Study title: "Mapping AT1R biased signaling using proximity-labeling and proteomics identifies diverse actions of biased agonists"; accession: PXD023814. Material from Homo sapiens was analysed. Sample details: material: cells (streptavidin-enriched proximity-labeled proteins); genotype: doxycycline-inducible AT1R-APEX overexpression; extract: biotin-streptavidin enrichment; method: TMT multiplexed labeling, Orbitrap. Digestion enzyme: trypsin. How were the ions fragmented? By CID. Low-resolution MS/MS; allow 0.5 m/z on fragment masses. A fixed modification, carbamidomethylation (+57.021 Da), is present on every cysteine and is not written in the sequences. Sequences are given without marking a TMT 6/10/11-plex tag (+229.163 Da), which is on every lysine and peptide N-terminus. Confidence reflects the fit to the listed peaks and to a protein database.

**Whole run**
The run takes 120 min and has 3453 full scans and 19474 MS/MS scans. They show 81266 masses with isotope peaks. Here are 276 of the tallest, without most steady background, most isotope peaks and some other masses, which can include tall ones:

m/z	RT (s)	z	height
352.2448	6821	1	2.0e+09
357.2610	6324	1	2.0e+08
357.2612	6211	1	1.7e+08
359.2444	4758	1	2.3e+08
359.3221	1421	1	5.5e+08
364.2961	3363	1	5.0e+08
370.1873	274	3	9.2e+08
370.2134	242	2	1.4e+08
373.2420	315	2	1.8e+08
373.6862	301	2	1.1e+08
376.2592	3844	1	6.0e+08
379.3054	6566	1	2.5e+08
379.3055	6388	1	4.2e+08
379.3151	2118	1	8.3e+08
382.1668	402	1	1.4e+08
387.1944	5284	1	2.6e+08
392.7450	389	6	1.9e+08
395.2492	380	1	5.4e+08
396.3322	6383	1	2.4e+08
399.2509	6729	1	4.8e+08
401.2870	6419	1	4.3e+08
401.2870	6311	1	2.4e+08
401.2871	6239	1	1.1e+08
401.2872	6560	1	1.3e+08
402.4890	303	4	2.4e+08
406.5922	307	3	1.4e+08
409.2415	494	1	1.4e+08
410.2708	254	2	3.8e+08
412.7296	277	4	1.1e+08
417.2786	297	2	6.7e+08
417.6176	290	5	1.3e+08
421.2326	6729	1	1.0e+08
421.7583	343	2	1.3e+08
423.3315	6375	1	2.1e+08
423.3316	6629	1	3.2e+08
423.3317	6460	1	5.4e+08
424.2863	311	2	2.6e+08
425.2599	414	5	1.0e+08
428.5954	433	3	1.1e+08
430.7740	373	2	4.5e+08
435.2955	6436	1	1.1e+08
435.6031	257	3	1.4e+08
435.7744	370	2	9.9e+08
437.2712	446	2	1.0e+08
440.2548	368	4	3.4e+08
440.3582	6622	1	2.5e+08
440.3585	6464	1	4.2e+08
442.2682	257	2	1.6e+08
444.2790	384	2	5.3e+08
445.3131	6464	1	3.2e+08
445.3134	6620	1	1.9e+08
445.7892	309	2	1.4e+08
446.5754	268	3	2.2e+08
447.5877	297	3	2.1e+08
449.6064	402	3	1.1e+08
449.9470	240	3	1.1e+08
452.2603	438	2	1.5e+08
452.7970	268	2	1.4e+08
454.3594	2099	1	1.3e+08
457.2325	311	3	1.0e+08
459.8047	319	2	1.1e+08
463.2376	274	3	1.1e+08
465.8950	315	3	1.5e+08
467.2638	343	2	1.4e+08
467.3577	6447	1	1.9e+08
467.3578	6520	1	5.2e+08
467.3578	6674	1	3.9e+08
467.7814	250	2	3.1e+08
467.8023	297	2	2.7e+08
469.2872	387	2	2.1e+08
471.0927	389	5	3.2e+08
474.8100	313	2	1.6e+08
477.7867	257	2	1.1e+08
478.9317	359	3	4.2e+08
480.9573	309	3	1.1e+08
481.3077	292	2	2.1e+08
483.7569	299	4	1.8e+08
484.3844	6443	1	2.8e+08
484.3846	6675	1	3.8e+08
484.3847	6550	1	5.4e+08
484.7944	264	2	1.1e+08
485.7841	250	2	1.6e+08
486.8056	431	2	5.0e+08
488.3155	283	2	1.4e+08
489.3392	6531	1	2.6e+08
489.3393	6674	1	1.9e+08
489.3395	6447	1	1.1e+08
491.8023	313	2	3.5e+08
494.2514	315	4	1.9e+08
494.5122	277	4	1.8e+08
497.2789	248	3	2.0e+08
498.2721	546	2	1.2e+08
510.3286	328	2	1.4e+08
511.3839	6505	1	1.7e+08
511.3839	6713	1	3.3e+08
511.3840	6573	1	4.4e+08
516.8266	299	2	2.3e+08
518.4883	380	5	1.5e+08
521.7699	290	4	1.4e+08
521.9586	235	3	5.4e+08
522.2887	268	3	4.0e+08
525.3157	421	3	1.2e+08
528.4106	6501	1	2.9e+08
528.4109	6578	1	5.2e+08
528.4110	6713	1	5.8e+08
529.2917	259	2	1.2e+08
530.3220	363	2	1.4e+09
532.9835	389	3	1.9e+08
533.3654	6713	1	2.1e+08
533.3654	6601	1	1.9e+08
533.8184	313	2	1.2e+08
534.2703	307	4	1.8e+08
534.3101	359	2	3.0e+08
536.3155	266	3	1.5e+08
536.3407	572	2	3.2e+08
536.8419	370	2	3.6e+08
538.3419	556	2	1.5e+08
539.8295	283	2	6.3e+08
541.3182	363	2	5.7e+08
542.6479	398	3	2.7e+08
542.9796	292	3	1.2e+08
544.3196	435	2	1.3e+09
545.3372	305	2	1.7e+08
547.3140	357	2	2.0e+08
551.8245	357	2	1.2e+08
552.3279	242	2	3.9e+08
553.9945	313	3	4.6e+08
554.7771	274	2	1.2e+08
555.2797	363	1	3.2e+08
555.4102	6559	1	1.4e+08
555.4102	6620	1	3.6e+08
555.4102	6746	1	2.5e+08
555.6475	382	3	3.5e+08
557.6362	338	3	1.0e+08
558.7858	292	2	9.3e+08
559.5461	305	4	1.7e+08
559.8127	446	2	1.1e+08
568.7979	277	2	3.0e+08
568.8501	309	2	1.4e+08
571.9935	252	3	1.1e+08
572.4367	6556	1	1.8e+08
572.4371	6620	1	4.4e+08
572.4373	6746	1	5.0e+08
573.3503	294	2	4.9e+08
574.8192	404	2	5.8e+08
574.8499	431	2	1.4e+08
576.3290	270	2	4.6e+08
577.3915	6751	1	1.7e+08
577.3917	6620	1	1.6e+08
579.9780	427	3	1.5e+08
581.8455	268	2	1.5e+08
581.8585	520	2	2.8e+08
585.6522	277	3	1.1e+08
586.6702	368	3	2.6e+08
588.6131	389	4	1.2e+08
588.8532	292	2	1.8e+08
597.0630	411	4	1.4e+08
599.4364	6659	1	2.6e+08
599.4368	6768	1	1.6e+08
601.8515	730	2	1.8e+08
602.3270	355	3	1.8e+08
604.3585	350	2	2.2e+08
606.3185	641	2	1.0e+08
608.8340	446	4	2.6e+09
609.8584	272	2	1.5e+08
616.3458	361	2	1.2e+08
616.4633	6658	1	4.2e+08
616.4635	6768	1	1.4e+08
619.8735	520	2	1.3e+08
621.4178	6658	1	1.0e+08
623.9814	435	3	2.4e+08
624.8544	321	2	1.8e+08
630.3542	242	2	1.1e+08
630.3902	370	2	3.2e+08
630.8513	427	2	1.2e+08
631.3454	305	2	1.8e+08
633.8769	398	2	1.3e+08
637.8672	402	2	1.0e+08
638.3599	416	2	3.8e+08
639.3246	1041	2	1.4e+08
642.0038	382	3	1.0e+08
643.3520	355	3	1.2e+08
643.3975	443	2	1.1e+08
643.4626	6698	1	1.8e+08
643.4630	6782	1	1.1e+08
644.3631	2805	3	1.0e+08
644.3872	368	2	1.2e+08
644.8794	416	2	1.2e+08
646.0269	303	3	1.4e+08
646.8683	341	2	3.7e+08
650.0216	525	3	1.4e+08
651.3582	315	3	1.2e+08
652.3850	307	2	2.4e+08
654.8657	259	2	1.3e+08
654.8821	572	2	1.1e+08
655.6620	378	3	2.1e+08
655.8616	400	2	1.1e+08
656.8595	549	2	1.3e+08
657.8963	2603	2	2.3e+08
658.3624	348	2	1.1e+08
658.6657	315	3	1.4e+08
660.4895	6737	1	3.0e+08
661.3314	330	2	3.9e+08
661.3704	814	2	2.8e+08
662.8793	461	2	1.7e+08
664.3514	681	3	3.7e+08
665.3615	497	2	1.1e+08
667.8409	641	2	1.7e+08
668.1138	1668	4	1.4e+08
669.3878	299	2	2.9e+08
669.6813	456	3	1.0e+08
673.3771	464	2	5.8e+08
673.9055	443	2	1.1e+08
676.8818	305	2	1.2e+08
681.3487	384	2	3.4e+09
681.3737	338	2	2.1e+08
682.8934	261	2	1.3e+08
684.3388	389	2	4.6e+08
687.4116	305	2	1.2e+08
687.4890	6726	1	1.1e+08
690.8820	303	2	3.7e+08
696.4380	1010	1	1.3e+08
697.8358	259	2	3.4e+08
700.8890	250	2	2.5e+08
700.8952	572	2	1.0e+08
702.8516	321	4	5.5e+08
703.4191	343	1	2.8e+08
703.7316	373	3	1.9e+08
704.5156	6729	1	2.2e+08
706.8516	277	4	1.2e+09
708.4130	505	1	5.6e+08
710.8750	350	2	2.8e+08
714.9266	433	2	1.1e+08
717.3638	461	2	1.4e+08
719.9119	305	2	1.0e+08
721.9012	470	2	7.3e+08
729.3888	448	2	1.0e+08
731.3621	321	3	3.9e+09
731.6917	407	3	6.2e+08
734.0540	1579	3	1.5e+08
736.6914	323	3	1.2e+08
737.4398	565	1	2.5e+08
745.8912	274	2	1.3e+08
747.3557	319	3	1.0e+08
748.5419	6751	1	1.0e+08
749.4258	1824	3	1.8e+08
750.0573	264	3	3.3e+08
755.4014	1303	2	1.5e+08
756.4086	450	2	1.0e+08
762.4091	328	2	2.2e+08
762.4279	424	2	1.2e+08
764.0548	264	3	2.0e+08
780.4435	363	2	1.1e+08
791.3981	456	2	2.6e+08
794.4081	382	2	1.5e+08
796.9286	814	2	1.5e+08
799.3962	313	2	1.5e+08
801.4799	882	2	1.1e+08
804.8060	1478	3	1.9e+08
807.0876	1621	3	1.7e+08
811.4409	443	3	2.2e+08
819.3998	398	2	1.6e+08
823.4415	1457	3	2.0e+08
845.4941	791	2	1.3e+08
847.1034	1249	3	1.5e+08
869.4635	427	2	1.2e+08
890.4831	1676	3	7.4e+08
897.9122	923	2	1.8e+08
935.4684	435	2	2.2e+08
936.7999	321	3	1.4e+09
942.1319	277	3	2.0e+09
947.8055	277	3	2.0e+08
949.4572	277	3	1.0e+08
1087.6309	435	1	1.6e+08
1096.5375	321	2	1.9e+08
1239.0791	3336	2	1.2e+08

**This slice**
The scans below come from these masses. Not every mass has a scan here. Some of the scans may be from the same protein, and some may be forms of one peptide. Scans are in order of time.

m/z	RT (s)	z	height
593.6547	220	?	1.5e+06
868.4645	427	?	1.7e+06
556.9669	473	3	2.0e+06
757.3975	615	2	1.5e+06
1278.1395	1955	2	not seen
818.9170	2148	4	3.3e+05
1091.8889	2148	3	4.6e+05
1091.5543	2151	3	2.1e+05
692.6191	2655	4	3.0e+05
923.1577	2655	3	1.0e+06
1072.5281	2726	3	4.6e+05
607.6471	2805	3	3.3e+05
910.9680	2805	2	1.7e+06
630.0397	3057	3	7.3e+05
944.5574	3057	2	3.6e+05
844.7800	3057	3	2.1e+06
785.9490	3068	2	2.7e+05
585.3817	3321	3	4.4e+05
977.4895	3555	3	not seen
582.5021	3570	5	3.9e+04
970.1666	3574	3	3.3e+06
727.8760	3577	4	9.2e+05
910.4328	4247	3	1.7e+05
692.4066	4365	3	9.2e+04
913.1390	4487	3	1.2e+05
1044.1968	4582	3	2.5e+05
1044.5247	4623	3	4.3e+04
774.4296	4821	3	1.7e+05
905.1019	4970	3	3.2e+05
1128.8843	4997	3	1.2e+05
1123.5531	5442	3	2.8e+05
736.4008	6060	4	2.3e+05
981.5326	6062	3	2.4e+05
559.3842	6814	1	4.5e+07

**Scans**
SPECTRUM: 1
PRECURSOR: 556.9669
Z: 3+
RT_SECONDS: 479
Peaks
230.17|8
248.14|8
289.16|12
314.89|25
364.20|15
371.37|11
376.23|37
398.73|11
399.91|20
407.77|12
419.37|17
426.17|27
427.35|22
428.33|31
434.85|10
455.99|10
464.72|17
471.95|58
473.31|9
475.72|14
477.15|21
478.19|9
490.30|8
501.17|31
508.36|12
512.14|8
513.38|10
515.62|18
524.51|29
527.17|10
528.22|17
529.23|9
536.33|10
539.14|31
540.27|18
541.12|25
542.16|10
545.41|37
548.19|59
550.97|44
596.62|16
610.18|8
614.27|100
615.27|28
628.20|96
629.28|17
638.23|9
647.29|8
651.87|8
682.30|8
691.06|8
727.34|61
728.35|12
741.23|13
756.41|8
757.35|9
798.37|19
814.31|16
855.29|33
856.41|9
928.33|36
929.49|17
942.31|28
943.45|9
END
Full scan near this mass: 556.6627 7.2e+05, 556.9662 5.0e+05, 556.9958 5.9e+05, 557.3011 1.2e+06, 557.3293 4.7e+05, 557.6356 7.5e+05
Interpretation: DGVLLSGGISDHNR
Estimated probability: 0.99
Could also be: -
Peaks accounted for:
614.27,b4
628.20,y5
727.34,b5
471.95,y9²⁺
550.97,p-H2O³⁺
928.33,b8
855.29,y8
428.33,y8²⁺
501.17,b3
942.31,y9
615.27,b4+i
426.17,y3
541.12,y4
399.91,y7²⁺
798.37,y7
528.22,y10²⁺
929.49,b8+i
464.72,b8²⁺
629.28,y5+i
814.31,b6
741.23,y6
289.16,y2
728.35,b5+i
542.16,y4+i
856.41,y8+i
943.45,y9+i
610.18,y5-H2O
691.06,b12²⁺
512.14,b9-H2O²⁺

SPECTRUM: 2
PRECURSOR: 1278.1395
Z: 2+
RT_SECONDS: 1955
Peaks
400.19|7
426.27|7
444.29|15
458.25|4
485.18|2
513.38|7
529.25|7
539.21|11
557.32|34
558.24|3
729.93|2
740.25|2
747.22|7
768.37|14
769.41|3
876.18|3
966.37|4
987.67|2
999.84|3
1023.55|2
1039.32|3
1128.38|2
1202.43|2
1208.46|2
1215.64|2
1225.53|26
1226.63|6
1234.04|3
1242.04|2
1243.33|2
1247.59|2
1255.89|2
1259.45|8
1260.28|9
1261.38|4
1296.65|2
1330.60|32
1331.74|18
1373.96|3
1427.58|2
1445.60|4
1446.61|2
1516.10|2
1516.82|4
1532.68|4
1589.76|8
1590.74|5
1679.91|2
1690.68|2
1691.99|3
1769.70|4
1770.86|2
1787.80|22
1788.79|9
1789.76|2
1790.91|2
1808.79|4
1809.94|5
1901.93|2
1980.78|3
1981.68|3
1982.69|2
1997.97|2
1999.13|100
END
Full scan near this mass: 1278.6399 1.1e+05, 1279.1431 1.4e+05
Interpretation: LTIPNPTGSDAGYYECEAVLR
Estimated probability: 0.99
Could also be: -
Peaks accounted for:
1999.13,y18
557.32,b3
1330.60,y11
1225.53,b10
1787.80,y16
1331.74,y11+i
444.29,b2
768.37,b5
539.21,b3-H2O
1788.79,y16+i
1589.76,y14
1259.45,y10
747.22,y6
426.27,b2-H2O
529.25,a3
1226.63,b10+i
1590.74,y14+i
1809.94,b15+i
1532.68,y13
458.25,y4
1808.79,b15
1445.60,y12
1516.82,b13
1769.70,y16-H2O
966.37,b7
1981.68,y18-H2O+i
558.24,b3+i
1039.32,y8
1980.78,y18-H2O
769.41,b5+i
876.18,y7
999.84,y18²⁺
1296.65,b11
1202.43,y9
1446.61,y12+i
1023.55,b8
1427.58,y12-H2O
1679.91,b14

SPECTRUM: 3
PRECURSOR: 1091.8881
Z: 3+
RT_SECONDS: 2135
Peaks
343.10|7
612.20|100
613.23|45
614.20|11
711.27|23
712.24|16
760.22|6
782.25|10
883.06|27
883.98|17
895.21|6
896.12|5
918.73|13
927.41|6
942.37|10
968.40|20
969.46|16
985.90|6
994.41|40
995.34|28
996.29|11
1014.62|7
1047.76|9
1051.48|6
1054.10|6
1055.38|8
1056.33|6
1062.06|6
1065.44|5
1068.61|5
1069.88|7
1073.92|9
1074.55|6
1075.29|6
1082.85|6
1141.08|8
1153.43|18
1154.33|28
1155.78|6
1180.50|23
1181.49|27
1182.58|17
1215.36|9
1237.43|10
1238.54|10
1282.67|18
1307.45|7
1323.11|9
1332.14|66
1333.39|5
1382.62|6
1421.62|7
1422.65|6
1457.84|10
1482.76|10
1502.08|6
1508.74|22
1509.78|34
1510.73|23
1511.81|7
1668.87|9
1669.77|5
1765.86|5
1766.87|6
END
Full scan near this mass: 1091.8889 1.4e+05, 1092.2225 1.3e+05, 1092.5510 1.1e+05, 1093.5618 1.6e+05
Interpretation: MSVYNAVGEGPSSPPQEVFVGEAVPTAAPR via the M+1 peak
Estimated probability: 0.30
Could also be: MSVYNAVGEGPSSPPQ(+0.98)EVFVGEAVPTAAPR (0.15)
Deamidation and a 13C precursor both add about 1 Da.
Peaks accounted for under the best match:
612.20,y6
613.23,y6+i
994.41,b7
995.34,b7+i
1181.49,b21²⁺
883.06,y17²⁺
711.27,y7
1180.50,b9
1508.74,b13
968.40,y10
1153.43,b20²⁺
1237.43,b10
782.25,y8
343.10,y3
1421.62,b12
1051.48,b8
1422.65,b12+i
895.21,b6

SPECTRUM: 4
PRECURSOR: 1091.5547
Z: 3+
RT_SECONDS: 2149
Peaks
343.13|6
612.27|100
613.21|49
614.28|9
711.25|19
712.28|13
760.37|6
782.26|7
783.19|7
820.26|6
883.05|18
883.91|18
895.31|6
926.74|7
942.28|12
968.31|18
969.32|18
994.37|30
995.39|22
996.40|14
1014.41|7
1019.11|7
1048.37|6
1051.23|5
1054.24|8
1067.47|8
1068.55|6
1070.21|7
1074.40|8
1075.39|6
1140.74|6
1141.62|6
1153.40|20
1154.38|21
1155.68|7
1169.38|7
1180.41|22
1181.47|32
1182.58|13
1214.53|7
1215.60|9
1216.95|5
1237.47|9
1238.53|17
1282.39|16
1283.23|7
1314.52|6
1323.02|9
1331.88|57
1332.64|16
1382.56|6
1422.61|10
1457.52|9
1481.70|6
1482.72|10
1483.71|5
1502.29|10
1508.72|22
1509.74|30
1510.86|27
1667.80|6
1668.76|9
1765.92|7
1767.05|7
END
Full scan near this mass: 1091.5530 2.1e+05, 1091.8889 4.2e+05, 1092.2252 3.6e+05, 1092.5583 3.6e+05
Interpretation: MSVYNAVGEGPSSPPQEVFVGEAVPTAAPR
Estimated probability: 0.99
Could also be: -
Peaks accounted for:
612.27,y6
613.21,y6+i
1181.47,b21²⁺
994.37,b7
1508.72,b13
1180.41,b9
995.39,b7+i
1153.40,b20²⁺
711.25,y7
883.05,y17²⁺
968.31,y10
1282.39,y26²⁺
1237.47,b10
1067.47,y11
782.26,y8
1214.53,y12
895.31,b6
1667.80,y16
343.13,y3
1068.55,y11+i

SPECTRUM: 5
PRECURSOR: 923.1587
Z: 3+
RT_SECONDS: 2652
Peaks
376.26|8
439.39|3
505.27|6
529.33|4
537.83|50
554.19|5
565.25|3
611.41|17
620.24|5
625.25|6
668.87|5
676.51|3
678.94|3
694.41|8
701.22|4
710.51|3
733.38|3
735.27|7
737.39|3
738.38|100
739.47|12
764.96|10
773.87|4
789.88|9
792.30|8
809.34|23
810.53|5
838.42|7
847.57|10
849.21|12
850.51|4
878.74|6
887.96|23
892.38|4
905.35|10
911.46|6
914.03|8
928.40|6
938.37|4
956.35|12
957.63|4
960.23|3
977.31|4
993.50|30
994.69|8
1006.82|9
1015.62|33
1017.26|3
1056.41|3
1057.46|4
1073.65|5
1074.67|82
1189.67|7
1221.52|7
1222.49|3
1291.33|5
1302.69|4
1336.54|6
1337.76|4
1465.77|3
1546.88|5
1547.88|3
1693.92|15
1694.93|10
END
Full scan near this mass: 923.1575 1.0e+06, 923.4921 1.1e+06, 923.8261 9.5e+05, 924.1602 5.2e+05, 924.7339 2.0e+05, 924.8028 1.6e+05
Interpretation: APLNIPGTPVLEDFPQNDDEK
Estimated probability: 0.99
Could also be: -
Peaks accounted for:
738.38,b5
1074.67,b18²⁺
537.83,y7²⁺
1015.62,y16²⁺
993.50,b8
887.96,y13²⁺
611.41,y8²⁺
1693.92,b14
849.21,y5
739.47,b5+i
847.57,b14²⁺
764.96,b13-H2O²⁺
1694.93,b14+i
1006.82,y16-H2O²⁺ or y16-NH3²⁺
789.88,y11²⁺
376.26,y1
994.69,b8+i
1189.67,b10
735.27,y4
838.42,b14-H2O²⁺
1221.52,y8
625.25,b4
1336.54,y9
505.27,y2
1546.88,b13
668.87,y9²⁺
620.24,y3
1073.65,b9-NH3
977.31,y6
1057.46,y7-NH3
1302.69,b11
773.87,b13²⁺
938.37,y14²⁺
892.38,b7
1222.49,y8+i
733.38,y10²⁺
1547.88,b13+i
1056.41,y7-H2O

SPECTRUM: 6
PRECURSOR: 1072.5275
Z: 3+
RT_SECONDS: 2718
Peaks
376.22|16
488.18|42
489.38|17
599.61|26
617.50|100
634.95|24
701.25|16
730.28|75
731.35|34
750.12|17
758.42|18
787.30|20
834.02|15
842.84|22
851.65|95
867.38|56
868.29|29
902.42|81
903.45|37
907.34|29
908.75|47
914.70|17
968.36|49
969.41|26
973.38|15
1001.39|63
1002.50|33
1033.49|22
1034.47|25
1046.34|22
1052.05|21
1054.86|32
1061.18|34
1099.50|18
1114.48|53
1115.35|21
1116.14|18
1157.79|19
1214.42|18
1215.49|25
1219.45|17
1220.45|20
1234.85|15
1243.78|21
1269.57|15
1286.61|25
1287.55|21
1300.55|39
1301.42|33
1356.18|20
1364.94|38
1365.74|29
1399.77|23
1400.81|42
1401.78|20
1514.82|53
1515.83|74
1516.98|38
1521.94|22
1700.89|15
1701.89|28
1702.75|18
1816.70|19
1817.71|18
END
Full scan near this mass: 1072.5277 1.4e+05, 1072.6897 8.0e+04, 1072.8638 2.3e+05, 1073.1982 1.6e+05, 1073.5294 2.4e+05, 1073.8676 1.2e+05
Interpretation: NLCIGDVITAIDGENTSNMTHLEAQNR
Estimated probability: 0.99
Could also be: -
Peaks accounted for:
617.50,y5 or b3
851.65,y15²⁺
902.42,b6
730.28,y6 or b4
1515.83,y13
1001.39,b7 or y18²⁺
867.38,y7
1114.48,b8
1514.82,b12
968.36,y8
908.75,y16²⁺
488.18,y4
1300.55,y11
1516.98,y13+i
1364.94,b23²⁺
903.45,b6+i
1301.42,y11+i
868.29,y7+i
1701.89,y15
969.41,y8+i
1286.61,b10
1215.49,b9 or y22²⁺
1399.77,b11
1287.55,b10+i
1115.35,b8+i
1243.78,b21²⁺ or y23²⁺
787.30,b5
1157.79,y21²⁺
1816.70,y16
1817.71,y16+i
1702.75,y15+i
1099.50,y9
758.42,y13²⁺
489.38,y4+i
701.25,y12²⁺ or y19³⁺
1269.57,b10-NH3
1700.89,b14
973.38,a7

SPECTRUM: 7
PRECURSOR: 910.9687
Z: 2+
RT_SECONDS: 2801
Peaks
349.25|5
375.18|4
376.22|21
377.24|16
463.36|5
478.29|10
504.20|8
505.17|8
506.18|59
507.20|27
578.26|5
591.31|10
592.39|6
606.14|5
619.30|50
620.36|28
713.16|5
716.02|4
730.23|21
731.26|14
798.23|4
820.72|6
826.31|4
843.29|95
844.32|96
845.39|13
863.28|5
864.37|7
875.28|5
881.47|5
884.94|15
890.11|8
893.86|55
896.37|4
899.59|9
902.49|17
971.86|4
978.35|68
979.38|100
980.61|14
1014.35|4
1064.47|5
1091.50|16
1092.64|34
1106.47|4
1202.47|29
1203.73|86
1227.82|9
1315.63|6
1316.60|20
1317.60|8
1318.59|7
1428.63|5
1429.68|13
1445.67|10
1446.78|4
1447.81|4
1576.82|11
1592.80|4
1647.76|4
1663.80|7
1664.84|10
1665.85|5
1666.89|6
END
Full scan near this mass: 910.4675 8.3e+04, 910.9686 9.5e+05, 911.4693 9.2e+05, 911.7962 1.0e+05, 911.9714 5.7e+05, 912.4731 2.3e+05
Interpretation: FELPFDIPEEEAR
Estimated probability: 0.99
Could also be: -
Peaks accounted for:
843.29,y7
978.35,b6
506.18,b2
619.30,b3
1202.47,y10
507.20,b2+i
730.23,y6
1091.50,b7
478.29,a2
591.31,a3
1317.60,b9
504.20,y4
1318.59,b9+i
1315.63,y11
713.16,y6-NH3
1428.63,b10-H2O
349.25,a1
863.28,b5
375.18,y3
826.31,y7-NH3

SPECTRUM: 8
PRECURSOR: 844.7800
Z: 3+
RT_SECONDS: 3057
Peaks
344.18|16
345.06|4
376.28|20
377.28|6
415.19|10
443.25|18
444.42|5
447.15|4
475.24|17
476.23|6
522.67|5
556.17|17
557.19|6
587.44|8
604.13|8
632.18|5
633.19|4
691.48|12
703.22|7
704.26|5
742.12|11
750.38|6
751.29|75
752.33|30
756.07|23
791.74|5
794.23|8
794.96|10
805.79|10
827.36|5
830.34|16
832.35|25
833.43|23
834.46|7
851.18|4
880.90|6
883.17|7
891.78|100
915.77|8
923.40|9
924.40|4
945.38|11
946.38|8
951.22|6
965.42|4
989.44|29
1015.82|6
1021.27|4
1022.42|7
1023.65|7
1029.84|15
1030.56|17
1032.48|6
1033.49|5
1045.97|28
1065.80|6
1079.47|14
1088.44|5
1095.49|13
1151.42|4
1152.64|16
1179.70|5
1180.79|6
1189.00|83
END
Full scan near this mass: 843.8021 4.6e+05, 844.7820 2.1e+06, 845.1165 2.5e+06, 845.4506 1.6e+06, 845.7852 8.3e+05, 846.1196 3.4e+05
Interpretation: NVIFEISPTEEVGDFEVK + a sodium ion in place of a proton (+21.982 Da) (site open)
Estimated probability: 0.90
Could also be: -
Peaks accounted for:
891.78,b14²⁺
751.29,y4
752.33,y4+i
989.44,y15²⁺
1045.97,y16²⁺
832.35,b5
756.07,b11²⁺
376.28,y1 or y4²⁺
443.25,b2
475.24,y2
556.17,b3
344.18,b1
1029.84,b16²⁺
1079.47,b17²⁺
1095.49,y17²⁺
691.48,b10²⁺
945.38,b6
805.79,b12²⁺
415.19,a2
923.40,y6
915.77,y14²⁺
946.38,b6+i
794.23,y12²⁺
703.22,b4
1022.42,y7
476.23,y2+i
557.19,b3+i
1032.48,b7
444.42,b2+i
924.40,y6+i
1151.42,y8

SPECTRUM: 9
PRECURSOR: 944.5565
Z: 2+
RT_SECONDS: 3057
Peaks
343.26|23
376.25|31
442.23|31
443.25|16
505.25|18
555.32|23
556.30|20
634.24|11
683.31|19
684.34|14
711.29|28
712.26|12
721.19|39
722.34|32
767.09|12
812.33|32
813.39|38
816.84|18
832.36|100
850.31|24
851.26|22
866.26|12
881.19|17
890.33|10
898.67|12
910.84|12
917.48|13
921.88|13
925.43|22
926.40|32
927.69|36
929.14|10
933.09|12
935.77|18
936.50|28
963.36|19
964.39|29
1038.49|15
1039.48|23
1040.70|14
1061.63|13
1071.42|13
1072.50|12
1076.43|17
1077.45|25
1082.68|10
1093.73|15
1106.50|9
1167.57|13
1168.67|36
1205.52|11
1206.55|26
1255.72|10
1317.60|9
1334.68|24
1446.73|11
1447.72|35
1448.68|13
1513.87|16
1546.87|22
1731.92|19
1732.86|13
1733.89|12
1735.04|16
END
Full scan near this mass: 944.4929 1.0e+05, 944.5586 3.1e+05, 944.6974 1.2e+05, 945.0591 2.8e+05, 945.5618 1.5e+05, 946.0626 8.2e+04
Interpretation: LVLQEILESEEK
Estimated probability: 0.99
Could also be: -
Peaks accounted for:
832.36,y5-H2O
721.19,y4
812.33,b5
376.25,y1
442.23,b2
850.31,y5
343.26,b1
555.32,b3
925.43,b6
963.36,y6
683.31,b4
505.25,y2
935.77,p-H2O²⁺
1076.43,y7
1038.49,b7
1167.57,b8
1205.52,y8
634.24,y3
1446.73,y10

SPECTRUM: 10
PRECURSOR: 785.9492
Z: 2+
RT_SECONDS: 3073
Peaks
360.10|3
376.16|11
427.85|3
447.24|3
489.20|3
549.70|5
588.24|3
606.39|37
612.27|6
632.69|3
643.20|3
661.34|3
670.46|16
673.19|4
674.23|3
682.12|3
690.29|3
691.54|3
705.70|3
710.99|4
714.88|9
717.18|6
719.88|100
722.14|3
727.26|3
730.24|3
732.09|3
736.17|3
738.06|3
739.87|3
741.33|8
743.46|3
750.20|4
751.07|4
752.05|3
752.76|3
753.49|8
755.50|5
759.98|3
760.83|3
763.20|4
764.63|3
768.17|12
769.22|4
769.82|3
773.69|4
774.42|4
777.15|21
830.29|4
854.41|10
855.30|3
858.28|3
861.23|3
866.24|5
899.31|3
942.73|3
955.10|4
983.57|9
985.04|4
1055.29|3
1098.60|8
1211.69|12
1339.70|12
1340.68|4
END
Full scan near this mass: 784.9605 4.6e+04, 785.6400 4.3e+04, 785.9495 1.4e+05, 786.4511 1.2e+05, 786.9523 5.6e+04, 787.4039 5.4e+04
Interpretation: GVLLEIEDLQVN
Estimated probability: 0.99
Could also be: -
Peaks accounted for:
777.15,p-H2O²⁺
1339.70,b10
1211.69,b9
854.41,b6
983.57,b7
1098.60,b8
741.33,b5
612.27,b4
717.18,y6
830.29,y7
1340.68,b10+i
588.24,y5
360.10,y3
855.30,b6+i

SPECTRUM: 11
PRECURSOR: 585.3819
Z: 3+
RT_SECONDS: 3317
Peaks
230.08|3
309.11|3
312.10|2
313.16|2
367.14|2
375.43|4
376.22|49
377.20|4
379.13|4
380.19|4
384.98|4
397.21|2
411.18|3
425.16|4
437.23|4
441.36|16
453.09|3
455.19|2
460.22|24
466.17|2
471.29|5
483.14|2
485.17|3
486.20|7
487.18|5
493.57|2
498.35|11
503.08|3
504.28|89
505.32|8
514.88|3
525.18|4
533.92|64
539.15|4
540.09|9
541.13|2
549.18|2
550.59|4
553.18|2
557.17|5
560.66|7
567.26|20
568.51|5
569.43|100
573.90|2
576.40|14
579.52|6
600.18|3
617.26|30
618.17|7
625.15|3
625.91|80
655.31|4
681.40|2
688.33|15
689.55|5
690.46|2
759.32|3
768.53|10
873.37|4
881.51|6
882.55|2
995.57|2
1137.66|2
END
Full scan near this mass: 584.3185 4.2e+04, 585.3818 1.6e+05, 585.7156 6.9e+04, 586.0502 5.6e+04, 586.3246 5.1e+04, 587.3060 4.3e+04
Interpretation: LAAVALINAAIQK
Estimated probability: 0.99
Could also be: -
Peaks accounted for:
569.43,b10²⁺
504.28,y2
625.91,b11²⁺
533.92,b9²⁺
376.22,y1
617.26,y3
567.26,b4-NH3
441.36,b7²⁺
688.33,y4
498.35,b8²⁺
768.53,b6
505.32,y2+i
618.17,y3+i
881.51,b7
437.23,y6²⁺
377.20,y1+i
873.37,y6
655.31,b5
309.11,y3²⁺
485.17,b3
882.55,b7+i
995.57,b8
1137.66,b10

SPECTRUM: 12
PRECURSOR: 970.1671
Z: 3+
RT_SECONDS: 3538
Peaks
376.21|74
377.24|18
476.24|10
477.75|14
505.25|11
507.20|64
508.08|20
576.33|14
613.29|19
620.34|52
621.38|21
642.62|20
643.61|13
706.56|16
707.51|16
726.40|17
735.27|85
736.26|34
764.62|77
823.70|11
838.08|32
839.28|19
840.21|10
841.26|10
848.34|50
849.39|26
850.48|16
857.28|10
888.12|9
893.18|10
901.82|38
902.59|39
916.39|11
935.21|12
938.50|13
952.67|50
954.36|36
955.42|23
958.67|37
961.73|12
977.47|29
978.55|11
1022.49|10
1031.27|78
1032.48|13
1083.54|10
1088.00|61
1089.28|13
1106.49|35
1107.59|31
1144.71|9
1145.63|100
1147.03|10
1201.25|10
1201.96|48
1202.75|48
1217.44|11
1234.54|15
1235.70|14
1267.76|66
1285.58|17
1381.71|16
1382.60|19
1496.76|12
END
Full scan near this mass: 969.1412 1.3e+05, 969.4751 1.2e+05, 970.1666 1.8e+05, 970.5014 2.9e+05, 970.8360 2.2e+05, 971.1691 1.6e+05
Interpretation: FVHLLDQSDQDFQEELDLMK
Estimated probability: 0.99
Could also be: -
Peaks accounted for:
735.27,y4
1031.27,b15²⁺
764.62,b11²⁺
376.21,y1
507.20,y2
1088.00,b16²⁺
620.34,y3
848.34,y5
1201.96,b18²⁺
901.82,b13²⁺
954.36,b6
1106.49,y7
736.26,y4+i
838.08,b12²⁺
1107.59,y7+i
977.47,y6
849.39,y5+i
955.42,b6+i
621.38,y3+i
508.08,y2+i
613.29,b3
377.24,y1+i
726.40,b4
1381.71,y9
1234.54,y8
1235.70,y8+i
477.75,b6²⁺
1496.76,y10
978.55,y6+i
1217.44,y18²⁺ or y8-NH3
476.24,b2

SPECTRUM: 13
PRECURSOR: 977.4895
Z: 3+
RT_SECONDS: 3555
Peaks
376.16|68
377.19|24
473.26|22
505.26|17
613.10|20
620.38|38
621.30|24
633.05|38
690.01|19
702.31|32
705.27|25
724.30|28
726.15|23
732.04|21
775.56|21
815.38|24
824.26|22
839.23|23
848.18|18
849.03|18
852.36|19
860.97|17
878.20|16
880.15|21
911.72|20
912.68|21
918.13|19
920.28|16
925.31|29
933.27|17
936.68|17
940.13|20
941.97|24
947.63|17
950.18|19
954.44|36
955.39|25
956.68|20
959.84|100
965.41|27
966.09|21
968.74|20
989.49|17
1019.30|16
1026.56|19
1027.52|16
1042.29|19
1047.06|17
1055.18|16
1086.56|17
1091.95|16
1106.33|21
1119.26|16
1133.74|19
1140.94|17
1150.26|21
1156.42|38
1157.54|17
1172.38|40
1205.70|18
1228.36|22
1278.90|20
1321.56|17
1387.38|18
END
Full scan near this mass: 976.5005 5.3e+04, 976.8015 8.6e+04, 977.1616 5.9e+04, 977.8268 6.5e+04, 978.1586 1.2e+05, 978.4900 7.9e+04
Against scan 12, the neutral mass is about 21.97 Da heavier. Shared peaks include scan 12's b3, b4, b6, y1, y3 and y7. Moved by the same mass, divided by the ion's charge: scan 12's b11²⁺ to 775.56, b12²⁺ to 849.03, b15²⁺ to 1042.29.
Interpretation: FVHLLDQSDQDFQEELDLMK with a sodium ion in place of a proton (+21.982 Da) (unlocalised)
Estimated probability: 0.90
Could also be: -
Peaks accounted for:
376.16,y1
1156.42,b17²⁺
620.38,y3
954.44,b6
925.31,y13²⁺
955.39,b6+i
726.15,b4
1228.36,y18²⁺
824.26,y11²⁺
1106.33,y7
775.56,b11²⁺
613.10,b3
1042.29,b15²⁺
849.03,b12²⁺

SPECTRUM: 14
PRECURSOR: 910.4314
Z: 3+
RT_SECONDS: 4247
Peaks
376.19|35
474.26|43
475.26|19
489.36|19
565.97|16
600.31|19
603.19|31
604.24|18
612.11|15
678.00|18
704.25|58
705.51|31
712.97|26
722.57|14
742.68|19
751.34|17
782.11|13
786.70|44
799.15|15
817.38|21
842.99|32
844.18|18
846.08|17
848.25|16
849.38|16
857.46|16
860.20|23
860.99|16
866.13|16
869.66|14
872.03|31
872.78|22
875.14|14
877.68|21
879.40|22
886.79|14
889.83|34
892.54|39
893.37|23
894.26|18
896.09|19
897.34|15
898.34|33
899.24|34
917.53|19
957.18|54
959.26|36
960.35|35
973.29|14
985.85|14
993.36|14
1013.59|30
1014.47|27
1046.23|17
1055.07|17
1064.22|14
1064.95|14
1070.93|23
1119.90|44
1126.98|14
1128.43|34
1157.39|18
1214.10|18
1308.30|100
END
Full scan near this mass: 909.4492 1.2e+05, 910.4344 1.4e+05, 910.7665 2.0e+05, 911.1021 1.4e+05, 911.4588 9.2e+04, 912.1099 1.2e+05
Interpretation: NPEGDENYM(+15.99)EFLEVLTEGLER
Estimated probability: 0.90
Could also be: -
Peaks accounted for:
704.25,y6
957.18,b14²⁺
786.70,b11²⁺
474.26,y4
1128.43,b17²⁺
898.34,b13-H2O²⁺ or y8-H2O
842.99,b12²⁺
603.19,y5
1013.59,b15²⁺
712.97,b10²⁺
817.38,y7
1157.39,b18²⁺
1055.07,b16-H2O²⁺
1064.22,b16²⁺

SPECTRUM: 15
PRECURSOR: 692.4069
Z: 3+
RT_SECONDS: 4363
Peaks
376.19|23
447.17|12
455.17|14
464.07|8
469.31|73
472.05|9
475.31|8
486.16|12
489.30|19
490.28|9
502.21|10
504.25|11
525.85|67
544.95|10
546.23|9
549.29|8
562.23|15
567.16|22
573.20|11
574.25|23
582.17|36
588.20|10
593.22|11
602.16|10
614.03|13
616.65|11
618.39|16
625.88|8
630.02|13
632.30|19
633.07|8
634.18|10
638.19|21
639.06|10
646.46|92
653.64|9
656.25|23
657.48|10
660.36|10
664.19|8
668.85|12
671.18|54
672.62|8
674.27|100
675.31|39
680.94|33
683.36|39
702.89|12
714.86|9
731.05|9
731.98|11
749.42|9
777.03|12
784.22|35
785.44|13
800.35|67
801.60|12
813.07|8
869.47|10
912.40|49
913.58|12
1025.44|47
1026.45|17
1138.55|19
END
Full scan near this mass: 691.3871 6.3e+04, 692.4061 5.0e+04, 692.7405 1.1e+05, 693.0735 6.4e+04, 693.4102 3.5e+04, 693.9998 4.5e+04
Interpretation: CLALLHLLQLGYLYR
Estimated probability: 0.99
Could also be: -
Peaks accounted for:
646.46,b9²⁺
469.31,b6²⁺
525.85,b7²⁺
800.35,b5
671.18,y5
912.40,y7
1025.44,y8
582.17,b8²⁺
784.22,y6
574.25,b3
638.19,y10²⁺
1138.55,y9
1026.45,y8+i
913.58,y7+i
702.89,b10²⁺
869.47,b13²⁺
546.23,a3
813.07,b12²⁺

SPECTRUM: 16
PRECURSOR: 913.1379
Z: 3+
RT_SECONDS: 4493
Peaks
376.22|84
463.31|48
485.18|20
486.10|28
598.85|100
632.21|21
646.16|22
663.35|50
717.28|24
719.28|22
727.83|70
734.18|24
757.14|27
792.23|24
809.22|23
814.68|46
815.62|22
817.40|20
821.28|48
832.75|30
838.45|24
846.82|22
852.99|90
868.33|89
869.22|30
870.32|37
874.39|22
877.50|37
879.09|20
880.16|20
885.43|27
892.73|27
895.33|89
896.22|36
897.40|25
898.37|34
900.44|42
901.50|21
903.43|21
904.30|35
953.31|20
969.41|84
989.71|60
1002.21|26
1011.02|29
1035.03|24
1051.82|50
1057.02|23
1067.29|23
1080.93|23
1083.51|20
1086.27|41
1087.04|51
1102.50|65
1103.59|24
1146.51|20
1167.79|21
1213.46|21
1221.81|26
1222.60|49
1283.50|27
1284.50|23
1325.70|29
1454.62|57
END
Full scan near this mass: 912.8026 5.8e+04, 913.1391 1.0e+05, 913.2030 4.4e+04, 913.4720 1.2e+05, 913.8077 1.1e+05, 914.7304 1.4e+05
Interpretation: NPNAMLVNLEEPLASTYQDILY
Estimated probability: 0.90
Could also be: -
Peaks accounted for:
868.33,b14²⁺
969.41,b7
727.83,b11²⁺
1454.62,b11
1222.60,b20²⁺
870.32,b6
832.75,b13²⁺
1325.70,b10
1283.50,y11
757.14,b5
1002.21,y8
1035.03,b17-H2O²⁺
1284.50,y11+i
1083.51,b8

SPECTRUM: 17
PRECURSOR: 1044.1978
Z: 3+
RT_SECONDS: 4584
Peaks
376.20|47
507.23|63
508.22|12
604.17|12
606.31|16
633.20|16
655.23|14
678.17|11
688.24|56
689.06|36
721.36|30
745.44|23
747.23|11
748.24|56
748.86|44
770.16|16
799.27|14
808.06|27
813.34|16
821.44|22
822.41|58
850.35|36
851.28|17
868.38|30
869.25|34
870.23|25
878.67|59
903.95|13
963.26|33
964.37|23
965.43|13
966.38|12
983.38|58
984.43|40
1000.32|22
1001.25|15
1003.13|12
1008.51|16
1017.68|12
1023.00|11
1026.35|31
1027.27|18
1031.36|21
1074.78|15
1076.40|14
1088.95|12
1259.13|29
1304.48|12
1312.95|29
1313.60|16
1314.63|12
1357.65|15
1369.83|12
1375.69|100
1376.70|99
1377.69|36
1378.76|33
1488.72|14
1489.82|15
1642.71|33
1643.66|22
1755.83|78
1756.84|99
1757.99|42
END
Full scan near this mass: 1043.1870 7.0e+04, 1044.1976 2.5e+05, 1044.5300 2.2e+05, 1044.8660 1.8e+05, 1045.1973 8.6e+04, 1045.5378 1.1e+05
Interpretation: VFQTYDPEDNGFIPDSLLEDVMK
Estimated probability: 0.99
Could also be: -
Peaks accounted for:
1375.69,y10
1376.70,y10+i
1756.84,b13+i
1755.83,b13
507.23,y2
878.67,b13²⁺
983.38,b6
688.24,y10²⁺ or b4-NH3
748.24,b11²⁺
376.20,y1
850.35,y5
869.25,b13-H2O²⁺
1642.71,b12
1026.35,y16²⁺
721.36,y4
868.38,b5
1312.95,b21²⁺
1643.66,b12+i
851.28,y5+i
606.31,y3
1489.82,y11+i
1357.65,y10-H2O
1074.78,y17²⁺
1488.72,y11
1076.40,y7
903.95,y14²⁺
508.22,y2+i
604.17,b3

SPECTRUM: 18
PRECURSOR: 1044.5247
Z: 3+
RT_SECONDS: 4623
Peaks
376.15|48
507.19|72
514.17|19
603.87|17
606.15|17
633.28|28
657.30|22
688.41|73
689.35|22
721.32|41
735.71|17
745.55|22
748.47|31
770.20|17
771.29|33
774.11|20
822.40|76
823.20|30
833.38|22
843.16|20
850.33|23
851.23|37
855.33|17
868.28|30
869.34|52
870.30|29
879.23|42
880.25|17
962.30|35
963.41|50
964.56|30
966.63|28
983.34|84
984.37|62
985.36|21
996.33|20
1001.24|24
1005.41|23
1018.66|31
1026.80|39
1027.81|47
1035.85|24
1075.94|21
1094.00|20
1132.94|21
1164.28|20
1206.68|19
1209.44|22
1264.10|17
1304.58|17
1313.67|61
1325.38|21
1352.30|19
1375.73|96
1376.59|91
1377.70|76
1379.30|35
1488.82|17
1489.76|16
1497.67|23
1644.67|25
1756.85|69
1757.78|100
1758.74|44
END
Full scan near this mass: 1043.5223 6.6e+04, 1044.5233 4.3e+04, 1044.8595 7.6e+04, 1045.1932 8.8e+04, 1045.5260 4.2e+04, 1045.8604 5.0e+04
Relative to scan 17, this peptide measures about 0.98 Da heavier. Recurring here: scan 17's y1, y2, y3, y4, y5, y10, y11 and y16²⁺.
Interpretation: VFQTYDPEDN(+0.98)GFIPDSLLEDVMK
Estimated probability: 0.65
Could also be: VFQ(+0.98)TYDPEDNGFIPDSLLEDVMK (0.10)
Same sequence; the site is what is uncertain.
Peaks accounted for under the best match:
1375.73,y10
1376.59,y10+i
983.34,b6
822.40,b12²⁺
688.41,y10²⁺
507.19,y2
1756.85,b13
984.37,b6+i
963.41,y6
376.15,y1
879.23,b13²⁺
721.32,y4
1026.80,y16²⁺
962.30,y15²⁺
868.28,b5
964.56,y6+i
850.33,y5
833.38,y5-NH3
1209.44,b8
1075.94,b17-H2O²⁺
606.15,y3
1488.82,y11
1489.76,y11+i

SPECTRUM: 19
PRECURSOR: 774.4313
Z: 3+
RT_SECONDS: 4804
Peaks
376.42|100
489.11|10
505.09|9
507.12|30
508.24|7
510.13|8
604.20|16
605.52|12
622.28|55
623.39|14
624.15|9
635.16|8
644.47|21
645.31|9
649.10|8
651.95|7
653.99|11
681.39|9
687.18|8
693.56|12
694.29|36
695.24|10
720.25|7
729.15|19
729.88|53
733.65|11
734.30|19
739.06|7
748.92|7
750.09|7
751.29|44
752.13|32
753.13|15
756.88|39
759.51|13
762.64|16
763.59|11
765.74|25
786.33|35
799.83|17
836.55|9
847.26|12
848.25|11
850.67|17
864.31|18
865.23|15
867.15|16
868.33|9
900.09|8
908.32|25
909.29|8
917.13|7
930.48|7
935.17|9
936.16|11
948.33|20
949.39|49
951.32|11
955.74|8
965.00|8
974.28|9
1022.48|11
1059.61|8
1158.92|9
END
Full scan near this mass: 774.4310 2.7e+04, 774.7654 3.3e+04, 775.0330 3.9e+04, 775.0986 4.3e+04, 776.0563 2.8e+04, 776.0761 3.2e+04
Interpretation: EEFVLTPIEVAIEDMK
Estimated probability: 0.99
Could also be: -
Peaks accounted for:
376.42,y1 or y4²⁺
622.28,y3
729.88,b11²⁺
751.29,y4
694.29,b10²⁺
786.33,b12²⁺
507.12,y2
644.47,b9²⁺
948.33,b6
734.30,b4
864.31,y5
850.67,b13²⁺
604.20,y3-H2O
623.39,y3+i
847.26,b5 or y5-NH3
635.16,b3
687.18,y10²⁺
508.24,y2+i
720.25,b11-H2O²⁺
930.48,b6-H2O

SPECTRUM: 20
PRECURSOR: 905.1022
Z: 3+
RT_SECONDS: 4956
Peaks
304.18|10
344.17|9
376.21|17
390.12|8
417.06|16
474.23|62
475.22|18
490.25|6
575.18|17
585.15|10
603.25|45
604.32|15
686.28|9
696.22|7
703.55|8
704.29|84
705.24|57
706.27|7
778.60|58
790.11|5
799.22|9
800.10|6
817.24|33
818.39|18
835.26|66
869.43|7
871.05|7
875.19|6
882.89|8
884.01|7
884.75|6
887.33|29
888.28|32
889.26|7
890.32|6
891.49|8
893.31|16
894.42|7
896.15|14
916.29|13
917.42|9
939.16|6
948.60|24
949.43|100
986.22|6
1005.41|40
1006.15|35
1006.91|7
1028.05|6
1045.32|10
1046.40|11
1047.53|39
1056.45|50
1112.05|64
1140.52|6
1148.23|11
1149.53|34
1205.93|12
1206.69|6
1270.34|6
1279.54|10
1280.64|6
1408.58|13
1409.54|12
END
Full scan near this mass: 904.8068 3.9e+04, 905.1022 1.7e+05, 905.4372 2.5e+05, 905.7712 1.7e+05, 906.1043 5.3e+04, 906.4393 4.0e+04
Compared with scan 14, the neutral mass is about 15.99 Da lighter. The peaks in common include that scan's y4, y5, y6 and y7. Moved by the same mass, divided by the ion's charge: scan 14's b11²⁺ to 778.60, b12²⁺ to 835.26, b15²⁺ to 1005.41, b16²⁺ to 1056.45.
Interpretation: NPEGDENYMEFLEVLTEGLER
Estimated probability: 0.99
Could also be: -
Peaks accounted for:
704.29,y6
835.26,b12²⁺
474.23,y4
778.60,b11²⁺
1056.45,b16²⁺
603.25,y5
1005.41,b15²⁺
817.24,y7
818.39,y7+i
475.22,y4+i
417.06,y3
604.32,y5+i
1408.58,b10
1205.93,b19²⁺
1409.54,b10+i
1279.54,b9
585.15,y5-H2O
304.18,y2
686.28,y6-H2O
344.17,b1
1280.64,b9+i

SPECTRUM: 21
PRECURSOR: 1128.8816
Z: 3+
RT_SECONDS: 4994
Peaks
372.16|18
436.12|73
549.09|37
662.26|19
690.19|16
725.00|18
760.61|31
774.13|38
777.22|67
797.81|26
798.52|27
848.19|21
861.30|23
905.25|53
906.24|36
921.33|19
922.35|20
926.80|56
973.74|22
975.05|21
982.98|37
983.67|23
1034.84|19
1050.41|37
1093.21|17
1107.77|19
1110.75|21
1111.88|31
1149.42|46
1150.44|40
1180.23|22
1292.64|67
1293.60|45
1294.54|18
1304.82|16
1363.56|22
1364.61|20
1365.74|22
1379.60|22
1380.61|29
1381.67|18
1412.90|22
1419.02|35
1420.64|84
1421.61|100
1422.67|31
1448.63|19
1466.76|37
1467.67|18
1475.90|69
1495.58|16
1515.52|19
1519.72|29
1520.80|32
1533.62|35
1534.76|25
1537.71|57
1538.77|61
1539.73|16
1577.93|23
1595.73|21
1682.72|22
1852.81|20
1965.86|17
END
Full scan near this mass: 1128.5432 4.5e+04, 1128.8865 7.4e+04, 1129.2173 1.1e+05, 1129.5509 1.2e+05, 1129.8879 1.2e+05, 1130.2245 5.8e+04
Interpretation: NTESLFEELSSAGSGLIGDVDEGADLLGM(+15.99)GR
Estimated probability: 0.99
Could also be: -
Peaks accounted for:
1420.64,y14
436.12,y4
1292.64,b9
777.22,y7
1538.77,b12+i
1537.71,b12
926.80,b16²⁺
905.25,y9
1149.42,y11
1293.60,b9+i
1150.44,y11+i
774.13,b5
982.98,b17²⁺
1466.76,b11
1050.41,b7
549.09,y5
906.24,y9+i
1533.62,y15
1419.02,b26²⁺
1519.72,b12-H2O
797.81,b13²⁺
1534.76,y15+i
1363.56,y13
1379.60,b10
848.19,y8
1364.61,y13+i
921.33,b6
1448.63,b11-H2O
662.26,y6
1467.67,b11+i
1304.82,b24²⁺

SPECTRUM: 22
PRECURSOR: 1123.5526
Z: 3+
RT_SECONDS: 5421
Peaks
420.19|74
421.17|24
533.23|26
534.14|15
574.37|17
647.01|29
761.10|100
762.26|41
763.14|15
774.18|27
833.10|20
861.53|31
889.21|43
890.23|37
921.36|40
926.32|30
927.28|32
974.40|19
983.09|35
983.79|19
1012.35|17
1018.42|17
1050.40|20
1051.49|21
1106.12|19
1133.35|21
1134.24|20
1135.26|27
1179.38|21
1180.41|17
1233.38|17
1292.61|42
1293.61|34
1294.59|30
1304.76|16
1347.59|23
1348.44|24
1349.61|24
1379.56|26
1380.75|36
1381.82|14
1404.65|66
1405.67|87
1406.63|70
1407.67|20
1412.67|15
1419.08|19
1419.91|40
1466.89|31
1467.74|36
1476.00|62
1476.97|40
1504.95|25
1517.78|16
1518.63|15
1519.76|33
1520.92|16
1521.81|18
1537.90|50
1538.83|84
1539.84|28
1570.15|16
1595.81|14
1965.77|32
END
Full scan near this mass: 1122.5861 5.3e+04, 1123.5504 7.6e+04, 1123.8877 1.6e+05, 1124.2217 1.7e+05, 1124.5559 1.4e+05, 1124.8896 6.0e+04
Against scan 21, the neutral mass is about 15.99 Da lighter. Shared peaks include scan 21's b9, b10, b11, b12, b16²⁺, b17²⁺, b24²⁺ and b26²⁺. Moved by the same mass: scan 21's y4 to 420.19, y5 to 533.23, y7 to 761.10, y9 to 889.21, y11 to 1133.35.
Interpretation: NTESLFEELSSAGSGLIGDVDEGADLLGMGR
Estimated probability: 0.99
Could also be: -
Peaks accounted for:
761.10,y7
420.19,y4
1404.65,y14
1537.90,b12
889.21,y9
1292.61,b9
762.26,y7+i
921.36,b6
1467.74,b11+i
983.09,b17²⁺
1293.61,b9+i
1519.76,b12-H2O
1466.89,b11
926.32,b16²⁺
647.01,b9²⁺
774.18,b5
533.23,y5
1379.56,b10
421.17,y4+i
1348.44,y13+i
1347.59,y13
1179.38,b8
1133.35,y11
1050.40,b7
1419.08,b26²⁺
574.37,b3
1018.42,y10
1180.41,b8+i
1304.76,b24²⁺
1520.92,b12-H2O+i
1517.78,y15
1518.63,y15+i

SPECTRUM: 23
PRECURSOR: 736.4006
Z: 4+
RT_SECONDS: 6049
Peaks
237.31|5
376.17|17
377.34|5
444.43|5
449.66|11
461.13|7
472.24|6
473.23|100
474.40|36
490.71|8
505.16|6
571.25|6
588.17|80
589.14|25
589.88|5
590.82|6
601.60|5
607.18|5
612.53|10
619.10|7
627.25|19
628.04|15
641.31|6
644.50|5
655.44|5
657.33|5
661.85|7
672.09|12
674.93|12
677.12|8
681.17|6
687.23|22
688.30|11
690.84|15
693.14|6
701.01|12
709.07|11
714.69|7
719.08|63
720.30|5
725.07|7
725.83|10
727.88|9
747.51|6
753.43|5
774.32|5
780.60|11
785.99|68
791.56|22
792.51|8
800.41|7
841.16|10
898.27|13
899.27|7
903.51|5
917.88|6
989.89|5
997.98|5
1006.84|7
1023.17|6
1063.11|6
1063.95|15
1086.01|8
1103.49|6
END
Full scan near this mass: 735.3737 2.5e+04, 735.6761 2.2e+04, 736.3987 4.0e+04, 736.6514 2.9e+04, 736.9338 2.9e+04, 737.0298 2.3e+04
Interpretation: ELEALIQNLDNVVEDSMLVDPK
Estimated probability: 0.90
Could also be: -
Peaks accounted for:
473.23,y2
588.17,y3
474.40,y2+i
589.14,y3+i
791.56,b12²⁺
687.23,y4
627.25,b9²⁺
376.17,y1
898.27,b6
672.09,b4
688.30,y4+i
449.66,b6²⁺
841.16,b13²⁺
800.41,y5
899.27,b6+i
472.24,b2
377.34,y1+i

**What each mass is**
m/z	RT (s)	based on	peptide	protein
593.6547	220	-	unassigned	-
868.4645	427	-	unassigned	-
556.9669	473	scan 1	DGVLLSGGISDHNR	SDK2
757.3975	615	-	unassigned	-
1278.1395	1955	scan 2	LTIPNPTGSDAGYYECEAVLR	SDK2
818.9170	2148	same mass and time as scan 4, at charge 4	MSVYNAVGEGPSSPPQEVFVGEAVPTAAPR	SDK2
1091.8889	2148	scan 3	MSVYNAVGEGPSSPPQEVFVGEAVPTAAPR via the M+1 peak (only a guess)	SDK2, if the peptide is right
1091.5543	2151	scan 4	MSVYNAVGEGPSSPPQEVFVGEAVPTAAPR	SDK2
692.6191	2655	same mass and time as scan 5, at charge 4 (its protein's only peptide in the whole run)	APLNIPGTPVLEDFPQNDDEK	NCAPH (rests on one peptide)
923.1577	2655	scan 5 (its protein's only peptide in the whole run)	APLNIPGTPVLEDFPQNDDEK	NCAPH (rests on one peptide)
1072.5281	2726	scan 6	NLCIGDVITAIDGENTSNMTHLEAQNR	PDLIM1
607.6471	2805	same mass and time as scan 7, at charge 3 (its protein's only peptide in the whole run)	FELPFDIPEEEAR	UNC13B (rests on one peptide)
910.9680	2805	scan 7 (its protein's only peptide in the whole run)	FELPFDIPEEEAR	UNC13B (rests on one peptide)
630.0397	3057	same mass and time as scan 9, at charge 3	LVLQEILESEEK	PDLIM1
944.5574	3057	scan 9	LVLQEILESEEK	PDLIM1
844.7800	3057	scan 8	NVIFEISPTEEVGDFEVK and a sodium ion in place of a proton (+21.982 Da), position not fixed by the fragments	IQGAP1
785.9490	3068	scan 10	GVLLEIEDLQVN	IQGAP1
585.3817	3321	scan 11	LAAVALINAAIQK	IQGAP1
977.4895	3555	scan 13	FVHLLDQSDQDFQEELDLMK with a sodium ion in place of a proton (+21.982 Da) (unlocalised)	IQGAP1
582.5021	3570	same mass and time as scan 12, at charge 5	FVHLLDQSDQDFQEELDLMK	IQGAP1
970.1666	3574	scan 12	FVHLLDQSDQDFQEELDLMK	IQGAP1
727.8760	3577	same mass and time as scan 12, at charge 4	FVHLLDQSDQDFQEELDLMK	IQGAP1
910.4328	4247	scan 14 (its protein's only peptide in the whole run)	NPEGDENYM(+15.99)EFLEVLTEGLER	SLC12A6 (rests on one peptide)
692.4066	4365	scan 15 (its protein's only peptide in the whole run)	CLALLHLLQLGYLYR	XKR8 (rests on one peptide)
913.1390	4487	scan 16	NPNAMLVNLEEPLASTYQDILY	IQGAP1
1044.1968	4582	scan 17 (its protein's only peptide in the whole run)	VFQTYDPEDNGFIPDSLLEDVMK	MINDY3 (rests on one peptide)
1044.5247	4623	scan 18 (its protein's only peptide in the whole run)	VFQTYDPEDN(+0.98)GFIPDSLLEDVMK (uncertain)	MINDY3, if the peptide is right (rests on one peptide)
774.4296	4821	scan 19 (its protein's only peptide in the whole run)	EEFVLTPIEVAIEDMK	DOCK8 (rests on one peptide)
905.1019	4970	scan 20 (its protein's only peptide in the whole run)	NPEGDENYMEFLEVLTEGLER	SLC12A6 (rests on one peptide)
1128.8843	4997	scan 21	NTESLFEELSSAGSGLIGDVDEGADLLGM(+15.99)GR	SPAG9
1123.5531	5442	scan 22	NTESLFEELSSAGSGLIGDVDEGADLLGMGR	SPAG9
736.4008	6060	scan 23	ELEALIQNLDNVVEDSMLVDPK	HDLBP
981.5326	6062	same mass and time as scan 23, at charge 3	ELEALIQNLDNVVEDSMLVDPK	HDLBP
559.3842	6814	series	probably an ethoxylated polymer, one of a series with steps of C2H4O	-

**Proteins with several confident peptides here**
- Scans 1, 2 and 4: 3 peptides of Protein sidekick-2 (SDK2, Q58EX2). These scans cover residues 254-267, 269-289 and 1599-1628 of its 2172 residues. Scan 3 may belong here too.
- Scans 6 and 9: 2 peptides of PDZ and LIM domain protein 1 (PDLIM1, O00151). These scans cover residues 43-69 and 217-228 of its 329 residues.
- Scans 8, 10, 11, 12, 13 and 16: 5 peptides of Ras GTPase-activating-like protein IQGAP1 (IQGAP1, P46940). These scans cover residues 242-263, 389-401, 872-891, 1572-1583 and 1587-1604 of its 1657 residues.